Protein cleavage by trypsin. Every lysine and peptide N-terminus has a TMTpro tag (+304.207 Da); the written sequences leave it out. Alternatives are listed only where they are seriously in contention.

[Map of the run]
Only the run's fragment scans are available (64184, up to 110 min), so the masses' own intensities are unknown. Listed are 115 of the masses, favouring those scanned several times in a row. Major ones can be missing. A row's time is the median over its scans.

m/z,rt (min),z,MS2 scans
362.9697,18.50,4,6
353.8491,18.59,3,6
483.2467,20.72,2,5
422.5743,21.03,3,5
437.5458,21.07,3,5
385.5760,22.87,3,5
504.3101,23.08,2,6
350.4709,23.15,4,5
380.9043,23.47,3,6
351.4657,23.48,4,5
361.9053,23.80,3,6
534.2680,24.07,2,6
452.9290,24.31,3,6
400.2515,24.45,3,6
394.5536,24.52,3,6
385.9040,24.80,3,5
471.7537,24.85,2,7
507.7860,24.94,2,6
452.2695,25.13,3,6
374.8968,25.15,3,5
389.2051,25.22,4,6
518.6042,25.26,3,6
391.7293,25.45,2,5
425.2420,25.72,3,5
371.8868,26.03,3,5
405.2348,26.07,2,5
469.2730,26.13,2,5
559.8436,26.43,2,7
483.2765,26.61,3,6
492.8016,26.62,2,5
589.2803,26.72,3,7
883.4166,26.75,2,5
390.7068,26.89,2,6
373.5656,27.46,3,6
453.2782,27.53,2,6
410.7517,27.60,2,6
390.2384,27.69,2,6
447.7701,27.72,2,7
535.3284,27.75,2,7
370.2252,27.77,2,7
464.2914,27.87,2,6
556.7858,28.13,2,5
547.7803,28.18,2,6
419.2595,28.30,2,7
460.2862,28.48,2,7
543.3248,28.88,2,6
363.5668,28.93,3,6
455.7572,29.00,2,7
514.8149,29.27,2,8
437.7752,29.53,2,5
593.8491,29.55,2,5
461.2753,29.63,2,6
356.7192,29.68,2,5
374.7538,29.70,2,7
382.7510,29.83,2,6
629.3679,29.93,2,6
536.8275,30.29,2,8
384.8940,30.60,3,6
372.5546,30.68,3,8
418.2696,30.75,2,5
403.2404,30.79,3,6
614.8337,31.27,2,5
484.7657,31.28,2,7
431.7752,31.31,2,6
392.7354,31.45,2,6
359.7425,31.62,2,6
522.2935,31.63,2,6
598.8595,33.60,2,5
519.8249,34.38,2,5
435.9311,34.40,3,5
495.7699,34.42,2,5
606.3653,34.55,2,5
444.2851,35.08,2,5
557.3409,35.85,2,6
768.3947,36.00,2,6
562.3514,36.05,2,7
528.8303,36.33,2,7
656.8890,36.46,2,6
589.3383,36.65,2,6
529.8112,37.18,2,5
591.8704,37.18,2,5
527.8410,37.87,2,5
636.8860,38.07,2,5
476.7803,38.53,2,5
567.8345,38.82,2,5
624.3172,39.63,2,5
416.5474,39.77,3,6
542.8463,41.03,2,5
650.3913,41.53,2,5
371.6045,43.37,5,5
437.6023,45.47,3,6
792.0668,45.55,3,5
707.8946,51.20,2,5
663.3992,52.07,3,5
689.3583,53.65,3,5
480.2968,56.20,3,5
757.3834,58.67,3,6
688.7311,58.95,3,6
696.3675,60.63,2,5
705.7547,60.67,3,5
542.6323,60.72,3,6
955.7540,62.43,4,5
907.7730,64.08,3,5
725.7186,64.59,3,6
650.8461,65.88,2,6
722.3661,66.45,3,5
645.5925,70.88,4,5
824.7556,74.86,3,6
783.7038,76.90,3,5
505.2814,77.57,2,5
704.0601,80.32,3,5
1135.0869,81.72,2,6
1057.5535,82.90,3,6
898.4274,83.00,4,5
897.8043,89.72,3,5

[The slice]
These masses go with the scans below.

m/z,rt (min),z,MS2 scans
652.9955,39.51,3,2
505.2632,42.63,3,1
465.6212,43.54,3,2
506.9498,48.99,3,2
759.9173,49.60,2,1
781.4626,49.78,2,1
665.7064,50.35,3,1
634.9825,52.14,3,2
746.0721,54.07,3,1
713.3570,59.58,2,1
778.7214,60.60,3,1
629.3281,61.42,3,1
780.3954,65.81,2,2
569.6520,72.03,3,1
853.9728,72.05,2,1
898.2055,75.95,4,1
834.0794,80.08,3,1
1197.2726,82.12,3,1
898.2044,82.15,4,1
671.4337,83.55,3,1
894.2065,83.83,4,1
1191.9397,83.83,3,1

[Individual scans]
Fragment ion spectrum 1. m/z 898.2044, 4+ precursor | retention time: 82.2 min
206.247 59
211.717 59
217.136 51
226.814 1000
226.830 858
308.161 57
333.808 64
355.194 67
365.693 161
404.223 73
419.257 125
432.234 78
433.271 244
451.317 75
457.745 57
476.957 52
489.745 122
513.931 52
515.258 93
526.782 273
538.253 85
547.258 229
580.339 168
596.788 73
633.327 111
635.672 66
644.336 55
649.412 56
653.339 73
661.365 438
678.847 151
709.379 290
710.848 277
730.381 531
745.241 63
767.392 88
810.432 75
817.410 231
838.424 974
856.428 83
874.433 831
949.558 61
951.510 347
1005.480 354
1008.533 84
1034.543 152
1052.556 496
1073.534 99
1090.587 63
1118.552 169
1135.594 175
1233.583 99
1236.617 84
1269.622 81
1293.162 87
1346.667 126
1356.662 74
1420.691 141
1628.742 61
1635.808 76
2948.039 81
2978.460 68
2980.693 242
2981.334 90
Top hit: QFEEITPGM[Oxidation]EKDDVLDLMGSPTQTQR (confident, 99%)
Interpreted peaks:
- y5-H2O++, 308.161
- y6++, 365.693
- y3, 404.223
- b1, 433.271
- y4-NH3, 515.258
- b2, 580.339
- y5, 633.327
- b3, 709.379
- y6, 730.381
- a4, 810.432
- y7, 817.410
- b4, 838.424
- y8-H2O, 856.428
- y8, 874.433
- b5, 951.510
- y9, 1005.480
- b6-H2O, 1034.543
- b6, 1052.556
- y10, 1118.552
- y11, 1233.583
- b16++, 1236.617
- y20++, 1269.622
- b17++, 1293.162
- y12, 1346.667
- b24-NH3++, 1635.808

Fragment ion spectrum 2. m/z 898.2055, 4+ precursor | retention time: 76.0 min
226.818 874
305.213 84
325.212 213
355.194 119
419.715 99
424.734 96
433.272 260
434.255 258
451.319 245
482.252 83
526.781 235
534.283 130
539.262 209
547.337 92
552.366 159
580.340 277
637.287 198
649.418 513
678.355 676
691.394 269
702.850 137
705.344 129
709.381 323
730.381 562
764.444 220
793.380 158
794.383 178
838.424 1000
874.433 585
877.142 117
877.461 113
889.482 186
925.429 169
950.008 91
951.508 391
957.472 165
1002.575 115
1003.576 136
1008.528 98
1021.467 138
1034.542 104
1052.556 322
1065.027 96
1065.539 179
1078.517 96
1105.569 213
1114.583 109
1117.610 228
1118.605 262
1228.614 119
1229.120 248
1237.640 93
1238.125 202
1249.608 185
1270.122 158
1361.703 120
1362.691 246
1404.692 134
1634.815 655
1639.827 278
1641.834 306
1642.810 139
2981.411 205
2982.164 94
The same precursor as scan 1, but 6 min earlier. A modification may sit on another residue here, which would move the fragments between the two sites. Shared peaks include scan 1's b1, b2, b3, b4, b5, b6, y6 and y8.
Top hit: QFEEITPGMEKDDVLDLM[Oxidation]GSPTQTQR (confident, 99%)
Interpreted peaks:
- tag ion, 305.213
- b1, 433.272
- b2, 580.340
- b3, 709.381
- y6, 730.381
- b4, 838.424
- y8, 874.433
- b11++, 950.008
- b5, 951.508
- y9-CH4SO, 957.472
- y9, 1021.467
- b6-H2O, 1034.542
- b6, 1052.556
- b13++, 1065.027
- b14-H2O++, 1105.569
- b14++, 1114.583
- b16++, 1228.614
- b16++ iso1, 1229.120

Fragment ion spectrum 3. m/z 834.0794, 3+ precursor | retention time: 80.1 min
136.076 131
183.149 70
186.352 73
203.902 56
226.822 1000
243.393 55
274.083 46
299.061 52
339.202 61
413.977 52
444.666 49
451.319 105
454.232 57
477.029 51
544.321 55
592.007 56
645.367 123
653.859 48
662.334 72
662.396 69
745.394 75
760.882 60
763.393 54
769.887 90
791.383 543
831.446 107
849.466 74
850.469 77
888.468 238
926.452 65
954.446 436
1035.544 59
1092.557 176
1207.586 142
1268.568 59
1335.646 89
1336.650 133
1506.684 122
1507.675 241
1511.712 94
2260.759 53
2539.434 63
Top hit: EGGGGEYPLQDGFGWTNGVVR at M+1 (confident, 99%)
Interpreted peaks:
- immonium Y, 136.076
- internal PLQ, 339.202
- internal PLQD, 454.232
- y5, 544.321
- y6, 645.367
- b5, 662.334
- a6, 763.393
- b6, 791.383
- y7, 831.446
- y8, 888.468
- a7, 926.452
- b7, 954.446
- y9, 1035.544
- y10, 1092.557
- y11, 1207.586
- y12, 1335.646
- y12 iso1, 1336.650

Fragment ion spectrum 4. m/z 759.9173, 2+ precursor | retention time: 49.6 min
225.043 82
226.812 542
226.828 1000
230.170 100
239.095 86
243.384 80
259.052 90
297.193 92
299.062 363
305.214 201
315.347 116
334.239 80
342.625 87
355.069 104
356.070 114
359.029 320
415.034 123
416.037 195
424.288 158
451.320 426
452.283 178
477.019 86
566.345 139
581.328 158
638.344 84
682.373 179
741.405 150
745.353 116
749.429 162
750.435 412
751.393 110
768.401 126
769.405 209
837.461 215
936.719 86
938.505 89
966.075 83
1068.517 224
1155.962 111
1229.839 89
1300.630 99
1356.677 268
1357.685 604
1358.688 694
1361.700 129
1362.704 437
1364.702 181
Top hit: FETSPSDK (confident, 99%)
Interpreted peaks:
- tag ion, 305.214
- a1, 424.288
- y1, 451.320
- b1, 452.283
- y2, 566.345
- b2, 581.328
- b3, 682.373
- y4, 750.435
- b4, 769.405
- y5, 837.461
- y6, 938.505
- b7, 1068.517

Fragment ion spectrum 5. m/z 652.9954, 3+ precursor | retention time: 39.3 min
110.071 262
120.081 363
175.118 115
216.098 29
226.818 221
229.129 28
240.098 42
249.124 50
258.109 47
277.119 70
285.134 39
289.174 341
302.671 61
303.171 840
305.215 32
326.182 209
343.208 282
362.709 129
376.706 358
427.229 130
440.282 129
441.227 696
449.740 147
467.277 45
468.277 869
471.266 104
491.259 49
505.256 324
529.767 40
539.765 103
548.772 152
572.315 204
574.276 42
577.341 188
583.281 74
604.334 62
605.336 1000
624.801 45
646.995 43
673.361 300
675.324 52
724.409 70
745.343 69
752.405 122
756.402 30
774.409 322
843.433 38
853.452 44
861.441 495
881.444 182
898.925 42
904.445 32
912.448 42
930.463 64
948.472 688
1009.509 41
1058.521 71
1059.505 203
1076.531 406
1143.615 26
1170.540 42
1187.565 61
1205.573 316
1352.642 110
Top hit: YHFEQSSTTTQPAR (confident, 99%)
Interpreted peaks:
- immonium H, 110.071
- immonium F, 120.081
- y1, 175.118
- internal QS, 216.098
- y2-NH3, 229.129
- internal EQ-H2O, 240.098
- internal FE-CO, 249.124
- internal EQ, 258.109
- internal FE, 277.119
- internal HF, 285.134
- b2++, 303.171
- tag ion, 305.215
- y3-NH3, 326.182
- y3, 343.208
- b3++, 376.706
- a1, 440.282
- b4++, 441.227
- b1, 468.277
- y4, 471.266
- b5++, 505.256
- y10-H2O++, 529.767
- b6-H2O++, 539.765
- b6++, 548.772
- y5, 572.315
- a2, 577.341
- b7-H2O++, 583.281
- b2, 605.336
- prec-H2O+++, 646.995
- y6, 673.361
- a3, 724.409
- b3, 752.405
- y7-H2O, 756.402
- y7, 774.409
- y8-H2O, 843.433
- a4, 853.452
- y8, 861.441
- b4, 881.444
- y9-H2O, 930.463
- y9, 948.472
- b5, 1009.509
- y10-H2O, 1058.521
- y10-NH3, 1059.505
- y10, 1076.531
- y11-H2O, 1187.565
- y11, 1205.573
- y12, 1352.642

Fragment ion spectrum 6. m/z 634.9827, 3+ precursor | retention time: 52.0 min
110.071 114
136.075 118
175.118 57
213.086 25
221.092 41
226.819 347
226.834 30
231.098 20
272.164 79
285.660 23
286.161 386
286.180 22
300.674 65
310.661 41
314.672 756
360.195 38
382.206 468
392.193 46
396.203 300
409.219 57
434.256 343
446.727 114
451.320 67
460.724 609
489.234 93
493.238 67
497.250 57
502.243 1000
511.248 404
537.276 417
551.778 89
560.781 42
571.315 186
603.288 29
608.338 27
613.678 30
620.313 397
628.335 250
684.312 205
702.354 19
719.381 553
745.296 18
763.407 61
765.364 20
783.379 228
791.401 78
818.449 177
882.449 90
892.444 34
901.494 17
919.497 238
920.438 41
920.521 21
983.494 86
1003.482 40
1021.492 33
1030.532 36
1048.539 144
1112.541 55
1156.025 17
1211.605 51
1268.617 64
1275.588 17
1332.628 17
Top hit: EHGYETVVM[Oxidation]GASFR (confident, 99%)
Interpreted peaks:
- immonium H, 110.071
- immonium Y, 136.075
- y1, 175.118
- internal ET-H2O, 213.086
- internal GY, 221.092
- internal ET, 231.098
- b2++, 286.161
- b3++, 314.672
- y7-CH4SO++, 360.195
- y7++, 392.193
- b4++, 396.203
- y3, 409.219
- b1, 434.256
- b5++, 460.724
- b6-H2O++, 502.243
- b6++, 511.248
- y5, 537.276
- b7-H2O++, 551.778
- b7++, 560.781
- b2, 571.315
- y6-CH4SO, 620.313
- b3, 628.335
- y6, 684.312
- y7-CH4SO, 719.381
- a4, 763.407
- y7-H2O, 765.364
- y7, 783.379
- b4, 791.401
- y8-CH4SO, 818.449
- y8, 882.449
- a5, 892.444
- y9-CH4SO, 919.497
- b5, 920.438
- y9, 983.494
- b6-H2O, 1003.482
- b6, 1021.492
- y10-CH4SO, 1048.539
- y10, 1112.541
- y11-CH4SO, 1211.605
- y12-CH4SO, 1268.617
- y12, 1332.628

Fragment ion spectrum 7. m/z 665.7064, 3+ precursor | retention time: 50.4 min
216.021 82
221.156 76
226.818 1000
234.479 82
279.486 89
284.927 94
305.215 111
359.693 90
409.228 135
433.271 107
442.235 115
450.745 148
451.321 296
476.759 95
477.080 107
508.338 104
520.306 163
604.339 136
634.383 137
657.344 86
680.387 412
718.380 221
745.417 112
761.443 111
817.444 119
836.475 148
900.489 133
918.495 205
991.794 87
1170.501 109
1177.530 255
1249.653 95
Top hit: QGNNVTLQGVNDK (confident, 99%)
Interpreted peaks:
- tag ion, 305.215
- b1, 433.271
- y1, 451.321
- b3, 604.339
- y3, 680.387
- b4, 718.380
- y4-H2O, 761.443
- b5, 817.444
- y5, 836.475
- b6-H2O, 900.489
- b6, 918.495

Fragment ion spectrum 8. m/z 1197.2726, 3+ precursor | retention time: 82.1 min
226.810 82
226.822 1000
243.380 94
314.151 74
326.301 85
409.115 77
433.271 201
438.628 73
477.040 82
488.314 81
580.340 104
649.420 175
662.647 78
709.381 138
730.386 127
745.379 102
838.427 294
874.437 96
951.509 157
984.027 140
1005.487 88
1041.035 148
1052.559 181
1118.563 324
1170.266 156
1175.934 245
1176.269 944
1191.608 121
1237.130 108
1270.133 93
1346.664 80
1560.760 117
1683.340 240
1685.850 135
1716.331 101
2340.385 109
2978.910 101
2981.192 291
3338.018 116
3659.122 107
The same neutral mass as scan 2, at another charge, but 6 min later. A modification may sit on another residue here, which would move the fragments between the two sites. Shared peaks include that scan's b1, b2, b3, b4, b5, b6, y6 and y8.
Top hit: QFEEITPGM[Oxidation]EKDDVLDLMGSPTQTQR (probable, 90%)
Interpreted peaks:
- b1, 433.271
- b2, 580.340
- b3, 709.381
- y6, 730.386
- b4, 838.427
- y8, 874.437
- b5, 951.509
- y9, 1005.487
- b6, 1052.559
- y10, 1118.563
- prec-CH4SO+++, 1175.934
- prec-CH4SO+++ iso1, 1176.269
- prec-NH3+++, 1191.608
- y12, 1346.664
- y14, 1560.760

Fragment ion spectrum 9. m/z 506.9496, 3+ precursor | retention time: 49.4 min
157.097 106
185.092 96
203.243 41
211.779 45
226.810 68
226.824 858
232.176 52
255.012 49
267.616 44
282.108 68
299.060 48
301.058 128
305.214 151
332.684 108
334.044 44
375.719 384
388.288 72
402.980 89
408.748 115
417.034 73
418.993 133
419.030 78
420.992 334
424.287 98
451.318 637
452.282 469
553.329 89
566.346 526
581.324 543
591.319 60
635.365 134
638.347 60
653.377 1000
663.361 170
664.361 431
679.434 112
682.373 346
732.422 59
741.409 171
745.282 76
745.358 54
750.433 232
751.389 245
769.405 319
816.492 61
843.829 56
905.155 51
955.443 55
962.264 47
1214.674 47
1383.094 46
The same neutral mass as scan 4, at another charge and at about the same time. The peaks in common include scan 4's b1, b2, b3, b4, y1, y2 and y4.
Top hit: FETSPSDK (confident, 99%)
Interpreted peaks:
- internal SP-CO, 157.097
- internal SP, 185.092
- tag ion, 305.214
- y4++, 375.719
- a1, 424.287
- y1, 451.318
- b1, 452.282
- a2, 553.329
- y2, 566.346
- b2, 581.324
- y3-H2O, 635.365
- y3, 653.377
- b3-H2O, 664.361
- b3, 682.373
- y4-H2O, 732.422
- a4, 741.409
- y4, 750.433
- b4-H2O, 751.389
- b4, 769.405

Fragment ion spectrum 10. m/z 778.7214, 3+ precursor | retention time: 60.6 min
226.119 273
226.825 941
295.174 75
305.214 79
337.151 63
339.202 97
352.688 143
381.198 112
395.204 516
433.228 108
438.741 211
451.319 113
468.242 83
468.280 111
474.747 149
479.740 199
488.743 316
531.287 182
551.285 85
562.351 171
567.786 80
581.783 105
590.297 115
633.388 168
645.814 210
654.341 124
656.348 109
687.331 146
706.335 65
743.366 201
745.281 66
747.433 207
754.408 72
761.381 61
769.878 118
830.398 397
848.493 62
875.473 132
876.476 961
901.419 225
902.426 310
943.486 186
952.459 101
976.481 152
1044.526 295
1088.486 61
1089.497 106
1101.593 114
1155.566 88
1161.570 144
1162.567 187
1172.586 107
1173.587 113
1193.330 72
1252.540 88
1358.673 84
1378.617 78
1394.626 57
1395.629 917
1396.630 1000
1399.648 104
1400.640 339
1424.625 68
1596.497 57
Top hit: FHDGSQWQTISPDNEIR (confident, 99%)
Interpreted peaks:
- b2++, 295.174
- tag ion, 305.214
- b3++, 352.688
- b4++, 381.198
- b6-H2O++, 479.740
- b6++, 488.743
- y4, 531.287
- b7++, 581.783
- b8++, 645.814
- b9-H2O++, 687.331
- y6, 743.366
- b4, 761.381
- y7, 830.398
- b13++, 902.426
- y8, 943.486
- b6, 976.481
- y9, 1044.526
- y10-NH3, 1155.566
- b7, 1162.567
- y10, 1172.586
- y10 iso1, 1173.587
- y11, 1358.673

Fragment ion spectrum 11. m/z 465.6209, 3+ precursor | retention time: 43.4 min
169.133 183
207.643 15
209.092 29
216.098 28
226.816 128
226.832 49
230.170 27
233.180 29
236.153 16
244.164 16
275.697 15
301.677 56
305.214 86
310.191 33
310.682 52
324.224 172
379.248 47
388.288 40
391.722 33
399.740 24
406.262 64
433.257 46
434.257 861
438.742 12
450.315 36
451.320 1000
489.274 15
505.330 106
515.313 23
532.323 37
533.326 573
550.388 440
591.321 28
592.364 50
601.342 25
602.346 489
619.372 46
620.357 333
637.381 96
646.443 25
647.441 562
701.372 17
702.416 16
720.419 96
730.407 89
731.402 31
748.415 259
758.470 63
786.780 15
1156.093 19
Top hit: EVSQPVK (confident, 98%)
Interpreted peaks:
- internal SQ, 216.098
- y2++, 275.697
- tag ion, 305.214
- y3++, 324.224
- a1, 406.262
- b1, 434.257
- y1, 451.320
- a2, 505.330
- b2-H2O, 515.313
- b2, 533.326
- y2, 550.388
- a3, 592.364
- b3-H2O, 602.346
- b3, 620.357
- y3, 647.441
- a4, 720.419
- b4-H2O, 730.407
- b4, 748.415
- y4-NH3, 758.470

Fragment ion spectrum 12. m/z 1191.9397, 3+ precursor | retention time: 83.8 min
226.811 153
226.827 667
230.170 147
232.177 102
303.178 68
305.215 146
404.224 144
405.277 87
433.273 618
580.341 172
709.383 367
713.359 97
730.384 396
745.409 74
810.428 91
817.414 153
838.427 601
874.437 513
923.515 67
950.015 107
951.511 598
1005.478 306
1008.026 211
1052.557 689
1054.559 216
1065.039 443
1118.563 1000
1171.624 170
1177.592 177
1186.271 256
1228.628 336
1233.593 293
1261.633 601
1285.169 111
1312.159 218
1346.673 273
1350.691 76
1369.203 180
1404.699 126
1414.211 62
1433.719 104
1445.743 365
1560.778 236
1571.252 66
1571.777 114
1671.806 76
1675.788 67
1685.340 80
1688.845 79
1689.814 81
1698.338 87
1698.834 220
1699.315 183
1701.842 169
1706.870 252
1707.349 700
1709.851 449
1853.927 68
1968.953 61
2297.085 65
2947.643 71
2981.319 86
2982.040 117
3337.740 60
Compared with scan 1, the neutral mass is about 15.99 Da lighter. The peaks in common include that scan's y3, y6, y7, y8, y9, y10, y11 and y12. Moved by the same mass, divided by the ion's charge: scan 1's b16++ to 1228.628, b17++ to 1285.169, y20++ to 1261.633.
Top hit: QFEEITPGMEKDDVLDLMGSPTQTQR (confident, 99%)
Interpreted peaks:
- y2, 303.178
- tag ion, 305.215
- y3, 404.224
- a1, 405.277
- b1, 433.273
- b2, 580.341
- b3, 709.383
- y6-NH3, 713.359
- y6, 730.384
- a4, 810.428
- y7, 817.414
- b4, 838.427
- y8, 874.437
- a5, 923.515
- b11++, 950.015
- b5, 951.511
- y9, 1005.478
- b6, 1052.557
- y16++, 1054.559
- b13++, 1065.039
- y10, 1118.563
- prec-NH3+++, 1186.271
- b16++, 1228.628
- y11, 1233.593
- y20++, 1261.633
- b17++, 1285.169
- y21++, 1312.159
- y12, 1346.673
- b18++, 1350.691
- b20-NH3++, 1414.211
- y13, 1445.743
- y14, 1560.778
- y15, 1675.788

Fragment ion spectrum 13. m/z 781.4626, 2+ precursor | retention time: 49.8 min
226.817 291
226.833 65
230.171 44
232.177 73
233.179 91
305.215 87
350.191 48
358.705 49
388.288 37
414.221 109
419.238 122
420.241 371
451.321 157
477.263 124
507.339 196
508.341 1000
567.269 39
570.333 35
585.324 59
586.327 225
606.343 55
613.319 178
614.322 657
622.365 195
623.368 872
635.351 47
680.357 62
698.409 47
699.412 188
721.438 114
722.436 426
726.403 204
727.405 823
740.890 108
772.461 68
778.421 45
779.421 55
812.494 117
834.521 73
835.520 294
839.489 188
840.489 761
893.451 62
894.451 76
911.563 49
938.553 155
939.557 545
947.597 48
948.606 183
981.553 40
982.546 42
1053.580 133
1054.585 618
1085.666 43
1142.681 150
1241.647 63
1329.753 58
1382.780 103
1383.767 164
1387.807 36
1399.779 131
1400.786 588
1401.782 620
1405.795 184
Top hit: DIGHVLDGK (unlikely, 25%); DIGVHLDGK (unlikely, 5%)
Interpreted peaks, taking the likeliest candidate:
- tag ion, 305.215
- b1, 420.241
- y1, 451.321
- y2, 508.341
- y3-NH3, 606.343
- y3, 623.368
- a4, 699.412
- b4, 727.405
- prec-H2O++, 772.461
- y5, 835.520
- a6, 911.563
- b6, 939.557
- b7, 1054.585
- y8, 1142.681

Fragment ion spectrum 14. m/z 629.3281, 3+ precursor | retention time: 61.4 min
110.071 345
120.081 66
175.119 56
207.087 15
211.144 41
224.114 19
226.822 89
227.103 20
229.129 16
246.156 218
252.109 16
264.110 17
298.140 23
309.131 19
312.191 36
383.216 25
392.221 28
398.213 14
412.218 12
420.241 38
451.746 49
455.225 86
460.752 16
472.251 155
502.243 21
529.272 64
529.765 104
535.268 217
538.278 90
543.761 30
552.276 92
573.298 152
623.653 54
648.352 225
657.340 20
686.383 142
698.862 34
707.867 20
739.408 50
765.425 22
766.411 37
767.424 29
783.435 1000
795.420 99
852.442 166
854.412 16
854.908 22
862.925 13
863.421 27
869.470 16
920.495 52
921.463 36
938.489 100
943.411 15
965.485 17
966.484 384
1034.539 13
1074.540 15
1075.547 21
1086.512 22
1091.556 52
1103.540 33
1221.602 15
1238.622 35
Top hit: DDLFGNHPLTPEAR (confident, 99%)
Interpreted peaks:
- immonium H, 110.071
- immonium F, 120.081
- y1, 175.119
- internal PL, 211.144
- internal NH-CO, 224.114
- internal PE, 227.103
- y2-NH3, 229.129
- y2, 246.156
- internal NH, 252.109
- internal PEA, 298.140
- internal GNH, 309.131
- internal PLT, 312.191
- y7-H2O++, 383.216
- y7++, 392.221
- b1, 420.241
- y8-H2O++, 451.746
- y4-NH3, 455.225
- y8++, 460.752
- y4, 472.251
- b2, 535.268
- b7-NH3++, 543.761
- b7++, 552.276
- y5, 573.298
- prec-NH3+++, 623.653
- b3, 648.352
- b9++, 657.340
- y6, 686.383
- b10-H2O++, 698.862
- b10++, 707.867
- y7-H2O, 765.425
- y7-NH3, 766.411
- a4, 767.424
- y7, 783.435
- b4, 795.420
- b5, 852.442
- y8, 920.495
- a6, 938.489
- b6, 966.484
- y9, 1034.539
- y10-NH3, 1074.540
- a7, 1075.547
- b7-NH3, 1086.512
- y10, 1091.556
- b7, 1103.540
- y11-NH3, 1221.602
- y11, 1238.622

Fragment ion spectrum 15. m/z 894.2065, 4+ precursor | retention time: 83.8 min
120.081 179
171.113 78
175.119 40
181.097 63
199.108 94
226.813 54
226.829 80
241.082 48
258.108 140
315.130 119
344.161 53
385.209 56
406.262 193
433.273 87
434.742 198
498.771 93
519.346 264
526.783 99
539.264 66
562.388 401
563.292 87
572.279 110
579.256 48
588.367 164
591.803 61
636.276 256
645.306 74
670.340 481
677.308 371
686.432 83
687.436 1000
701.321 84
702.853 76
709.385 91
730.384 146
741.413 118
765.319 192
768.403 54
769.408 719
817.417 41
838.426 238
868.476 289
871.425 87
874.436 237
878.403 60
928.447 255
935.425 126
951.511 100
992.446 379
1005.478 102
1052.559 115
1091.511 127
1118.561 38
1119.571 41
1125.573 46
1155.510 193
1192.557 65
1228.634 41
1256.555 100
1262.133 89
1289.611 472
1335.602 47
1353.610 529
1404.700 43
Same neutral mass as scan 12, at another charge and at about the same time. The peaks in common include scan 12's b5, b6, b16++, y6, y7, y8, y9 and y10.
Top hit: QFEEITPGMEKDDVLDLMGSPTQTQR (probable, 90%)
Interpreted peaks:
- immonium F, 120.081
- y1, 175.119
- b1, 433.273
- b3, 709.385
- y6, 730.384
- y7, 817.417
- b4, 838.426
- y8, 874.436
- b5, 951.511
- y9, 1005.478
- b6, 1052.559
- y10, 1118.561
- y10 iso1, 1119.571
- b16++, 1228.634

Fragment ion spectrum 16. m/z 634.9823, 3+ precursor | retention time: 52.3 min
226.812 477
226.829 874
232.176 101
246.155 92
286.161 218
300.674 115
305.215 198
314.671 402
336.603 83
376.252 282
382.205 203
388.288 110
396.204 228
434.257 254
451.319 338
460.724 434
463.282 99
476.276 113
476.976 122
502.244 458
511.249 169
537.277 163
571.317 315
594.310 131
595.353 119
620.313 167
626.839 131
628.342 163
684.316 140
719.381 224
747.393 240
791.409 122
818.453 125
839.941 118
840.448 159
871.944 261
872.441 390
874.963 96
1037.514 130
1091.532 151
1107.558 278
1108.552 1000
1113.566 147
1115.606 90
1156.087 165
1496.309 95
The same precursor as scan 6 and at about the same time. Recurring here: that scan's b3, b3++, b4, b4++, b5++, b6++, y5 and y6.
Top hit: EHGYETVVM[Oxidation]GASFR (confident, 99%)
Interpreted peaks:
- b2++, 286.161
- tag ion, 305.215
- b3++, 314.671
- b4++, 396.204
- b1, 434.257
- b5++, 460.724
- b6-H2O++, 502.244
- b6++, 511.249
- y5, 537.277
- b2, 571.317
- y6-CH4SO, 620.313
- b3, 628.342
- y6, 684.316
- y7-CH4SO, 719.381
- b4, 791.409
- y8-CH4SO, 818.453

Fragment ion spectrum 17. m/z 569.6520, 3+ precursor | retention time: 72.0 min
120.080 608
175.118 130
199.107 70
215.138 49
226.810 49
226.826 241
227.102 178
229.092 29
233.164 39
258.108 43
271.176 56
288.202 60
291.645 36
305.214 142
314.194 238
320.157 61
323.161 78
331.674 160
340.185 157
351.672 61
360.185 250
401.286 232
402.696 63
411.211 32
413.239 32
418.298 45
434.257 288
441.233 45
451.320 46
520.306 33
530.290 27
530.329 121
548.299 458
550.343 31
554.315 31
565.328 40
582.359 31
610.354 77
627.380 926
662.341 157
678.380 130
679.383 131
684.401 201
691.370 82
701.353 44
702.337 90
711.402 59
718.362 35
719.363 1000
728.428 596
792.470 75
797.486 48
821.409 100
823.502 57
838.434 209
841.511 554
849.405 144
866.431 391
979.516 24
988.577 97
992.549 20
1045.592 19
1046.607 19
Top hit: ENNGFITPEIIR (confident, 99%)
Interpreted peaks:
- immonium F, 120.080
- y1, 175.118
- internal TP, 199.107
- internal IT, 215.138
- internal PE, 227.102
- internal NN, 229.092
- y2-NH3, 271.176
- y2, 288.202
- tag ion, 305.214
- y5++, 314.194
- internal PEI, 340.185
- y3, 401.286
- b1, 434.257
- internal ITPE, 441.233
- a2, 520.306
- b2-H2O, 530.290
- y4, 530.329
- b2, 548.299
- y5-NH3, 610.354
- y5, 627.380
- b3, 662.341
- a4, 691.370
- b4-H2O, 701.353
- b4-NH3, 702.337
- y6-NH3, 711.402
- b4, 719.363
- y6, 728.428
- y7-H2O, 823.502
- a5, 838.434
- y7, 841.511
- b5-NH3, 849.405
- b5, 866.431
- b6, 979.516
- y8, 988.577
- y9, 1045.592

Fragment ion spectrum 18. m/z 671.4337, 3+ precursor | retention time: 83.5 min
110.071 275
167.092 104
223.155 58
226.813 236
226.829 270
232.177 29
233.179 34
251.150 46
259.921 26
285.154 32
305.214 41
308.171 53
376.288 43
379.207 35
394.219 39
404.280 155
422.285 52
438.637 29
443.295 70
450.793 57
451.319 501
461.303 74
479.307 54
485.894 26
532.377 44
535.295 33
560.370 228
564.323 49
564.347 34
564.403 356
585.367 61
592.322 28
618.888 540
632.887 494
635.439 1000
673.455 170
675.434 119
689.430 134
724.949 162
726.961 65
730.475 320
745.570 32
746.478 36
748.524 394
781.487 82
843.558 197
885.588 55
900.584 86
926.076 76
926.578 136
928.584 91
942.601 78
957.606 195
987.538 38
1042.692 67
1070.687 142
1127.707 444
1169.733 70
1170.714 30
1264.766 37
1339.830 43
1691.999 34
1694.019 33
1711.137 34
Top hit: VGVIGIGGLGHIAIK (confident, 99%)
Interpreted peaks:
- immonium H, 110.071
- internal HI-CO, 223.155
- internal HI, 251.150
- internal GIGG, 285.154
- tag ion, 305.214
- internal LGH, 308.171
- a1, 376.288
- internal GHIA, 379.207
- b1, 404.280
- y5++, 443.295
- y1, 451.319
- b2, 461.303
- a3, 532.377
- b3, 560.370
- y2, 564.403
- y9++, 585.367
- b11++, 632.887
- y3, 635.439
- b4, 673.455
- b12++, 689.430
- b13++, 724.949
- y12++, 726.961
- b5, 730.475
- y4, 748.524
- b14++, 781.487
- b6, 843.558
- y5, 885.588
- b7, 900.584
- y6, 942.601
- b8, 957.606
- a9, 1042.692
- b9, 1070.687
- b10, 1127.707
- y9, 1169.733
- b11, 1264.766
- y11, 1339.830

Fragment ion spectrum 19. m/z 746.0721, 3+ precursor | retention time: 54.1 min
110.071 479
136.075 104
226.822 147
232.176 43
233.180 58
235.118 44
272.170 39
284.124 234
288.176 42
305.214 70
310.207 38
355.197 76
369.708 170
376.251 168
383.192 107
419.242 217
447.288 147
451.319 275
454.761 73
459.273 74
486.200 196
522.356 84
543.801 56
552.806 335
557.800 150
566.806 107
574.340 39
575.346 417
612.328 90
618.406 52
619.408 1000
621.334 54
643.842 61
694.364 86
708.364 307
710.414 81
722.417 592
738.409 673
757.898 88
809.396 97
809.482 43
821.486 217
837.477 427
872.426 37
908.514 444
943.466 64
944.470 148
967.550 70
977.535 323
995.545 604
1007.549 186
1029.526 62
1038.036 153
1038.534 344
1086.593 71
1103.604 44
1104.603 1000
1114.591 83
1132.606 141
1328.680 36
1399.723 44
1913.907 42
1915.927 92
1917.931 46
Top hit: unidentified

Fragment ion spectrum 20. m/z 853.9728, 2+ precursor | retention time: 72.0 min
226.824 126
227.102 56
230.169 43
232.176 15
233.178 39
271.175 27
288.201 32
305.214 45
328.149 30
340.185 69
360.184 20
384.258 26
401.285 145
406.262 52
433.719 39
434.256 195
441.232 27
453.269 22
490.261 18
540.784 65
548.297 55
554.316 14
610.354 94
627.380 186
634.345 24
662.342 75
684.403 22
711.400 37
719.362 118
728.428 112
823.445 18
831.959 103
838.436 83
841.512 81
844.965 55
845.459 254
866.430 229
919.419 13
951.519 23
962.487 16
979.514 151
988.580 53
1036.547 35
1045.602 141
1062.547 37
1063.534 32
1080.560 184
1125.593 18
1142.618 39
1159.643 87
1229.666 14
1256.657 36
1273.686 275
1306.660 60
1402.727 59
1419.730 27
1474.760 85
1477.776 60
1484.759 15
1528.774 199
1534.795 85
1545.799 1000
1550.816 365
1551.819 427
Same neutral mass as scan 17, at another charge and at about the same time. The peaks in common include that scan's b6, y2, y3, y5, y6, y7, y8 and y9.
Top hit: ENNGFITPEIIR (confident, 99%)
Interpreted peaks:
- internal PE, 227.102
- y2-NH3, 271.175
- y2, 288.201
- tag ion, 305.214
- internal TPE, 328.149
- internal PEI, 340.185
- y3-NH3, 384.258
- y3, 401.285
- a1, 406.262
- b1, 434.256
- internal ITPE, 441.232
- internal PEII, 453.269
- b2, 548.297
- y5-NH3, 610.354
- y5, 627.380
- a3, 634.345
- b3, 662.342
- y6-NH3, 711.400
- b4, 719.362
- y6, 728.428
- a5, 838.436
- y7, 841.512
- prec-H2O++, 844.965
- prec-NH3++, 845.459
- b5, 866.430
- a6, 951.519
- b6-NH3, 962.487
- b6, 979.514
- y8, 988.580
- y9, 1045.602
- b7-H2O, 1062.547
- b7-NH3, 1063.534
- b7, 1080.560
- y10-NH3, 1142.618
- y10, 1159.643
- y11-NH3, 1256.657
- y11, 1273.686
- b9, 1306.660
- b10, 1419.730

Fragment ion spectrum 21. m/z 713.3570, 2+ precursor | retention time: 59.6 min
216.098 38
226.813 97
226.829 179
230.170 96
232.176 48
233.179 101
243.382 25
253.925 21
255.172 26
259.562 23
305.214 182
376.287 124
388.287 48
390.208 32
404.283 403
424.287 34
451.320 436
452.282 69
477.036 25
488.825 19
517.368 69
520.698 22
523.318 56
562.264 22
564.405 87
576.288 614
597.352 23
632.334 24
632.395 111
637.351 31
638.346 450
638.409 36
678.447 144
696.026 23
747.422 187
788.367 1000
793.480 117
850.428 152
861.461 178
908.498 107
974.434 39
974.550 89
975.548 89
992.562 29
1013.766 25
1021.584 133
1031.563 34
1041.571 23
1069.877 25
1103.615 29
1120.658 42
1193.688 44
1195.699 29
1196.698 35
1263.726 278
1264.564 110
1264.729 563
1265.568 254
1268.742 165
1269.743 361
Top hit: FADPDWSQR (probable, 95%)
Interpreted peaks:
- tag ion, 305.214
- y3, 390.208
- a1, 424.287
- b1, 452.282
- b2, 523.318
- y4, 576.288
- b3, 638.346
- y6, 788.367
- b5, 850.428
- y8, 974.434

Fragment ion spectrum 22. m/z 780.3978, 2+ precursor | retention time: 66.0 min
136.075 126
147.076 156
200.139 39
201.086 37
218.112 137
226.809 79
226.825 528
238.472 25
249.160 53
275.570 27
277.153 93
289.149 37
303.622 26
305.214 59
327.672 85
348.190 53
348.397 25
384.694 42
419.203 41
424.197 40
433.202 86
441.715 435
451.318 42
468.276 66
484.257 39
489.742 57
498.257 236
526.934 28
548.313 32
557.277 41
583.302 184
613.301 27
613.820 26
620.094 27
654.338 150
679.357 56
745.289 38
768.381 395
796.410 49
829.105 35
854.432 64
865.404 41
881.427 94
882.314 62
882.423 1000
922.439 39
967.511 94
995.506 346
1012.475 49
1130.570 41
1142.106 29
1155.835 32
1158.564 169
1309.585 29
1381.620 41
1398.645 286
Top hit: YDANNIYLAAQ (probable, 90%)
Interpreted peaks:
- immonium Y, 136.075
- y1, 147.076
- y2-NH3, 201.086
- y2, 218.112
- internal IY-CO, 249.160
- internal IY, 277.153
- y3, 289.149
- tag ion, 305.214
- internal YLA, 348.190
- b1, 468.276
- b2, 583.302
- b3, 654.338
- b4, 768.381
- a5, 854.432
- b5-NH3, 865.404
- b5, 882.423
- a6, 967.511
- b6, 995.506
- a7, 1130.570
- b7, 1158.564

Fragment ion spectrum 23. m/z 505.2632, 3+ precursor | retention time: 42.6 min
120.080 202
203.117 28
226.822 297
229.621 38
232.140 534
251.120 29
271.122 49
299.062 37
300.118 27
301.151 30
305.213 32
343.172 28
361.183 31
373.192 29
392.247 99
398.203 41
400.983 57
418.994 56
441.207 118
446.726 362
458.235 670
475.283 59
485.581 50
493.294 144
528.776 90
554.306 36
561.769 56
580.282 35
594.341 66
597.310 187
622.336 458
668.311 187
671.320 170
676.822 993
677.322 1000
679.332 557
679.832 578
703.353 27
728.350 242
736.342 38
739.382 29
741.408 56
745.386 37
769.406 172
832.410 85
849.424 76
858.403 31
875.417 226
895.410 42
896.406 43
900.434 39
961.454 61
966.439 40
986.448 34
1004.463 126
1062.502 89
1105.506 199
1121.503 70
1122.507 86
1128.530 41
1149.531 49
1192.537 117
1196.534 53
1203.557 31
Top hit: STEFMRPEGR (confident, 99%)
Interpreted peaks:
- immonium F, 120.080
- y4++, 229.621
- y2, 232.140
- tag ion, 305.213
- y3-H2O, 343.172
- y3, 361.183
- y6++, 373.192
- b1, 392.247
- y4-NH3, 441.207
- y7++, 446.726
- y4, 458.235
- b2-H2O, 475.283
- b2, 493.294
- b6++, 528.776
- y9++, 561.769
- a3, 594.341
- y5-NH3, 597.310
- b3, 622.336
- y6-NH3, 728.350
- a4, 741.408
- b4, 769.406
- y7-NH3, 875.417
- y8-NH3, 1004.463
- y9-NH3, 1105.506

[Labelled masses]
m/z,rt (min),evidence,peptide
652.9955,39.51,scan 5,YHFEQSSTTTQPAR
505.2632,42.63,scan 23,STEFMRPEGR
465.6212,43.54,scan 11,EVSQPVK
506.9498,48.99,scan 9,FETSPSDK
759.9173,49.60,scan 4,FETSPSDK
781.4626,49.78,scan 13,DIGHVLDGK (only a guess)
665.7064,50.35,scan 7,QGNNVTLQGVNDK
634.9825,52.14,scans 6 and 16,EHGYETVVM[Oxidation]GASFR
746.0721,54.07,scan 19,unknown
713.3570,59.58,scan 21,FADPDWSQR
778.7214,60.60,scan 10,FHDGSQWQTISPDNEIR
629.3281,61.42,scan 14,DDLFGNHPLTPEAR
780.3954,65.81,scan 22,YDANNIYLAAQ
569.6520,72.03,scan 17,ENNGFITPEIIR
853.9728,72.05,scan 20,ENNGFITPEIIR
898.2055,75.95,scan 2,QFEEITPGMEKDDVLDLM[Oxidation]GSPTQTQR
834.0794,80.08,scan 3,EGGGGEYPLQDGFGWTNGVVR at M+1
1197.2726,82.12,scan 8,QFEEITPGM[Oxidation]EKDDVLDLMGSPTQTQR
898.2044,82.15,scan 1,QFEEITPGM[Oxidation]EKDDVLDLMGSPTQTQR
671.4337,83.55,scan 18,VGVIGIGGLGHIAIK
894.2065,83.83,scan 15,QFEEITPGMEKDDVLDLMGSPTQTQR
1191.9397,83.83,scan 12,QFEEITPGMEKDDVLDLMGSPTQTQR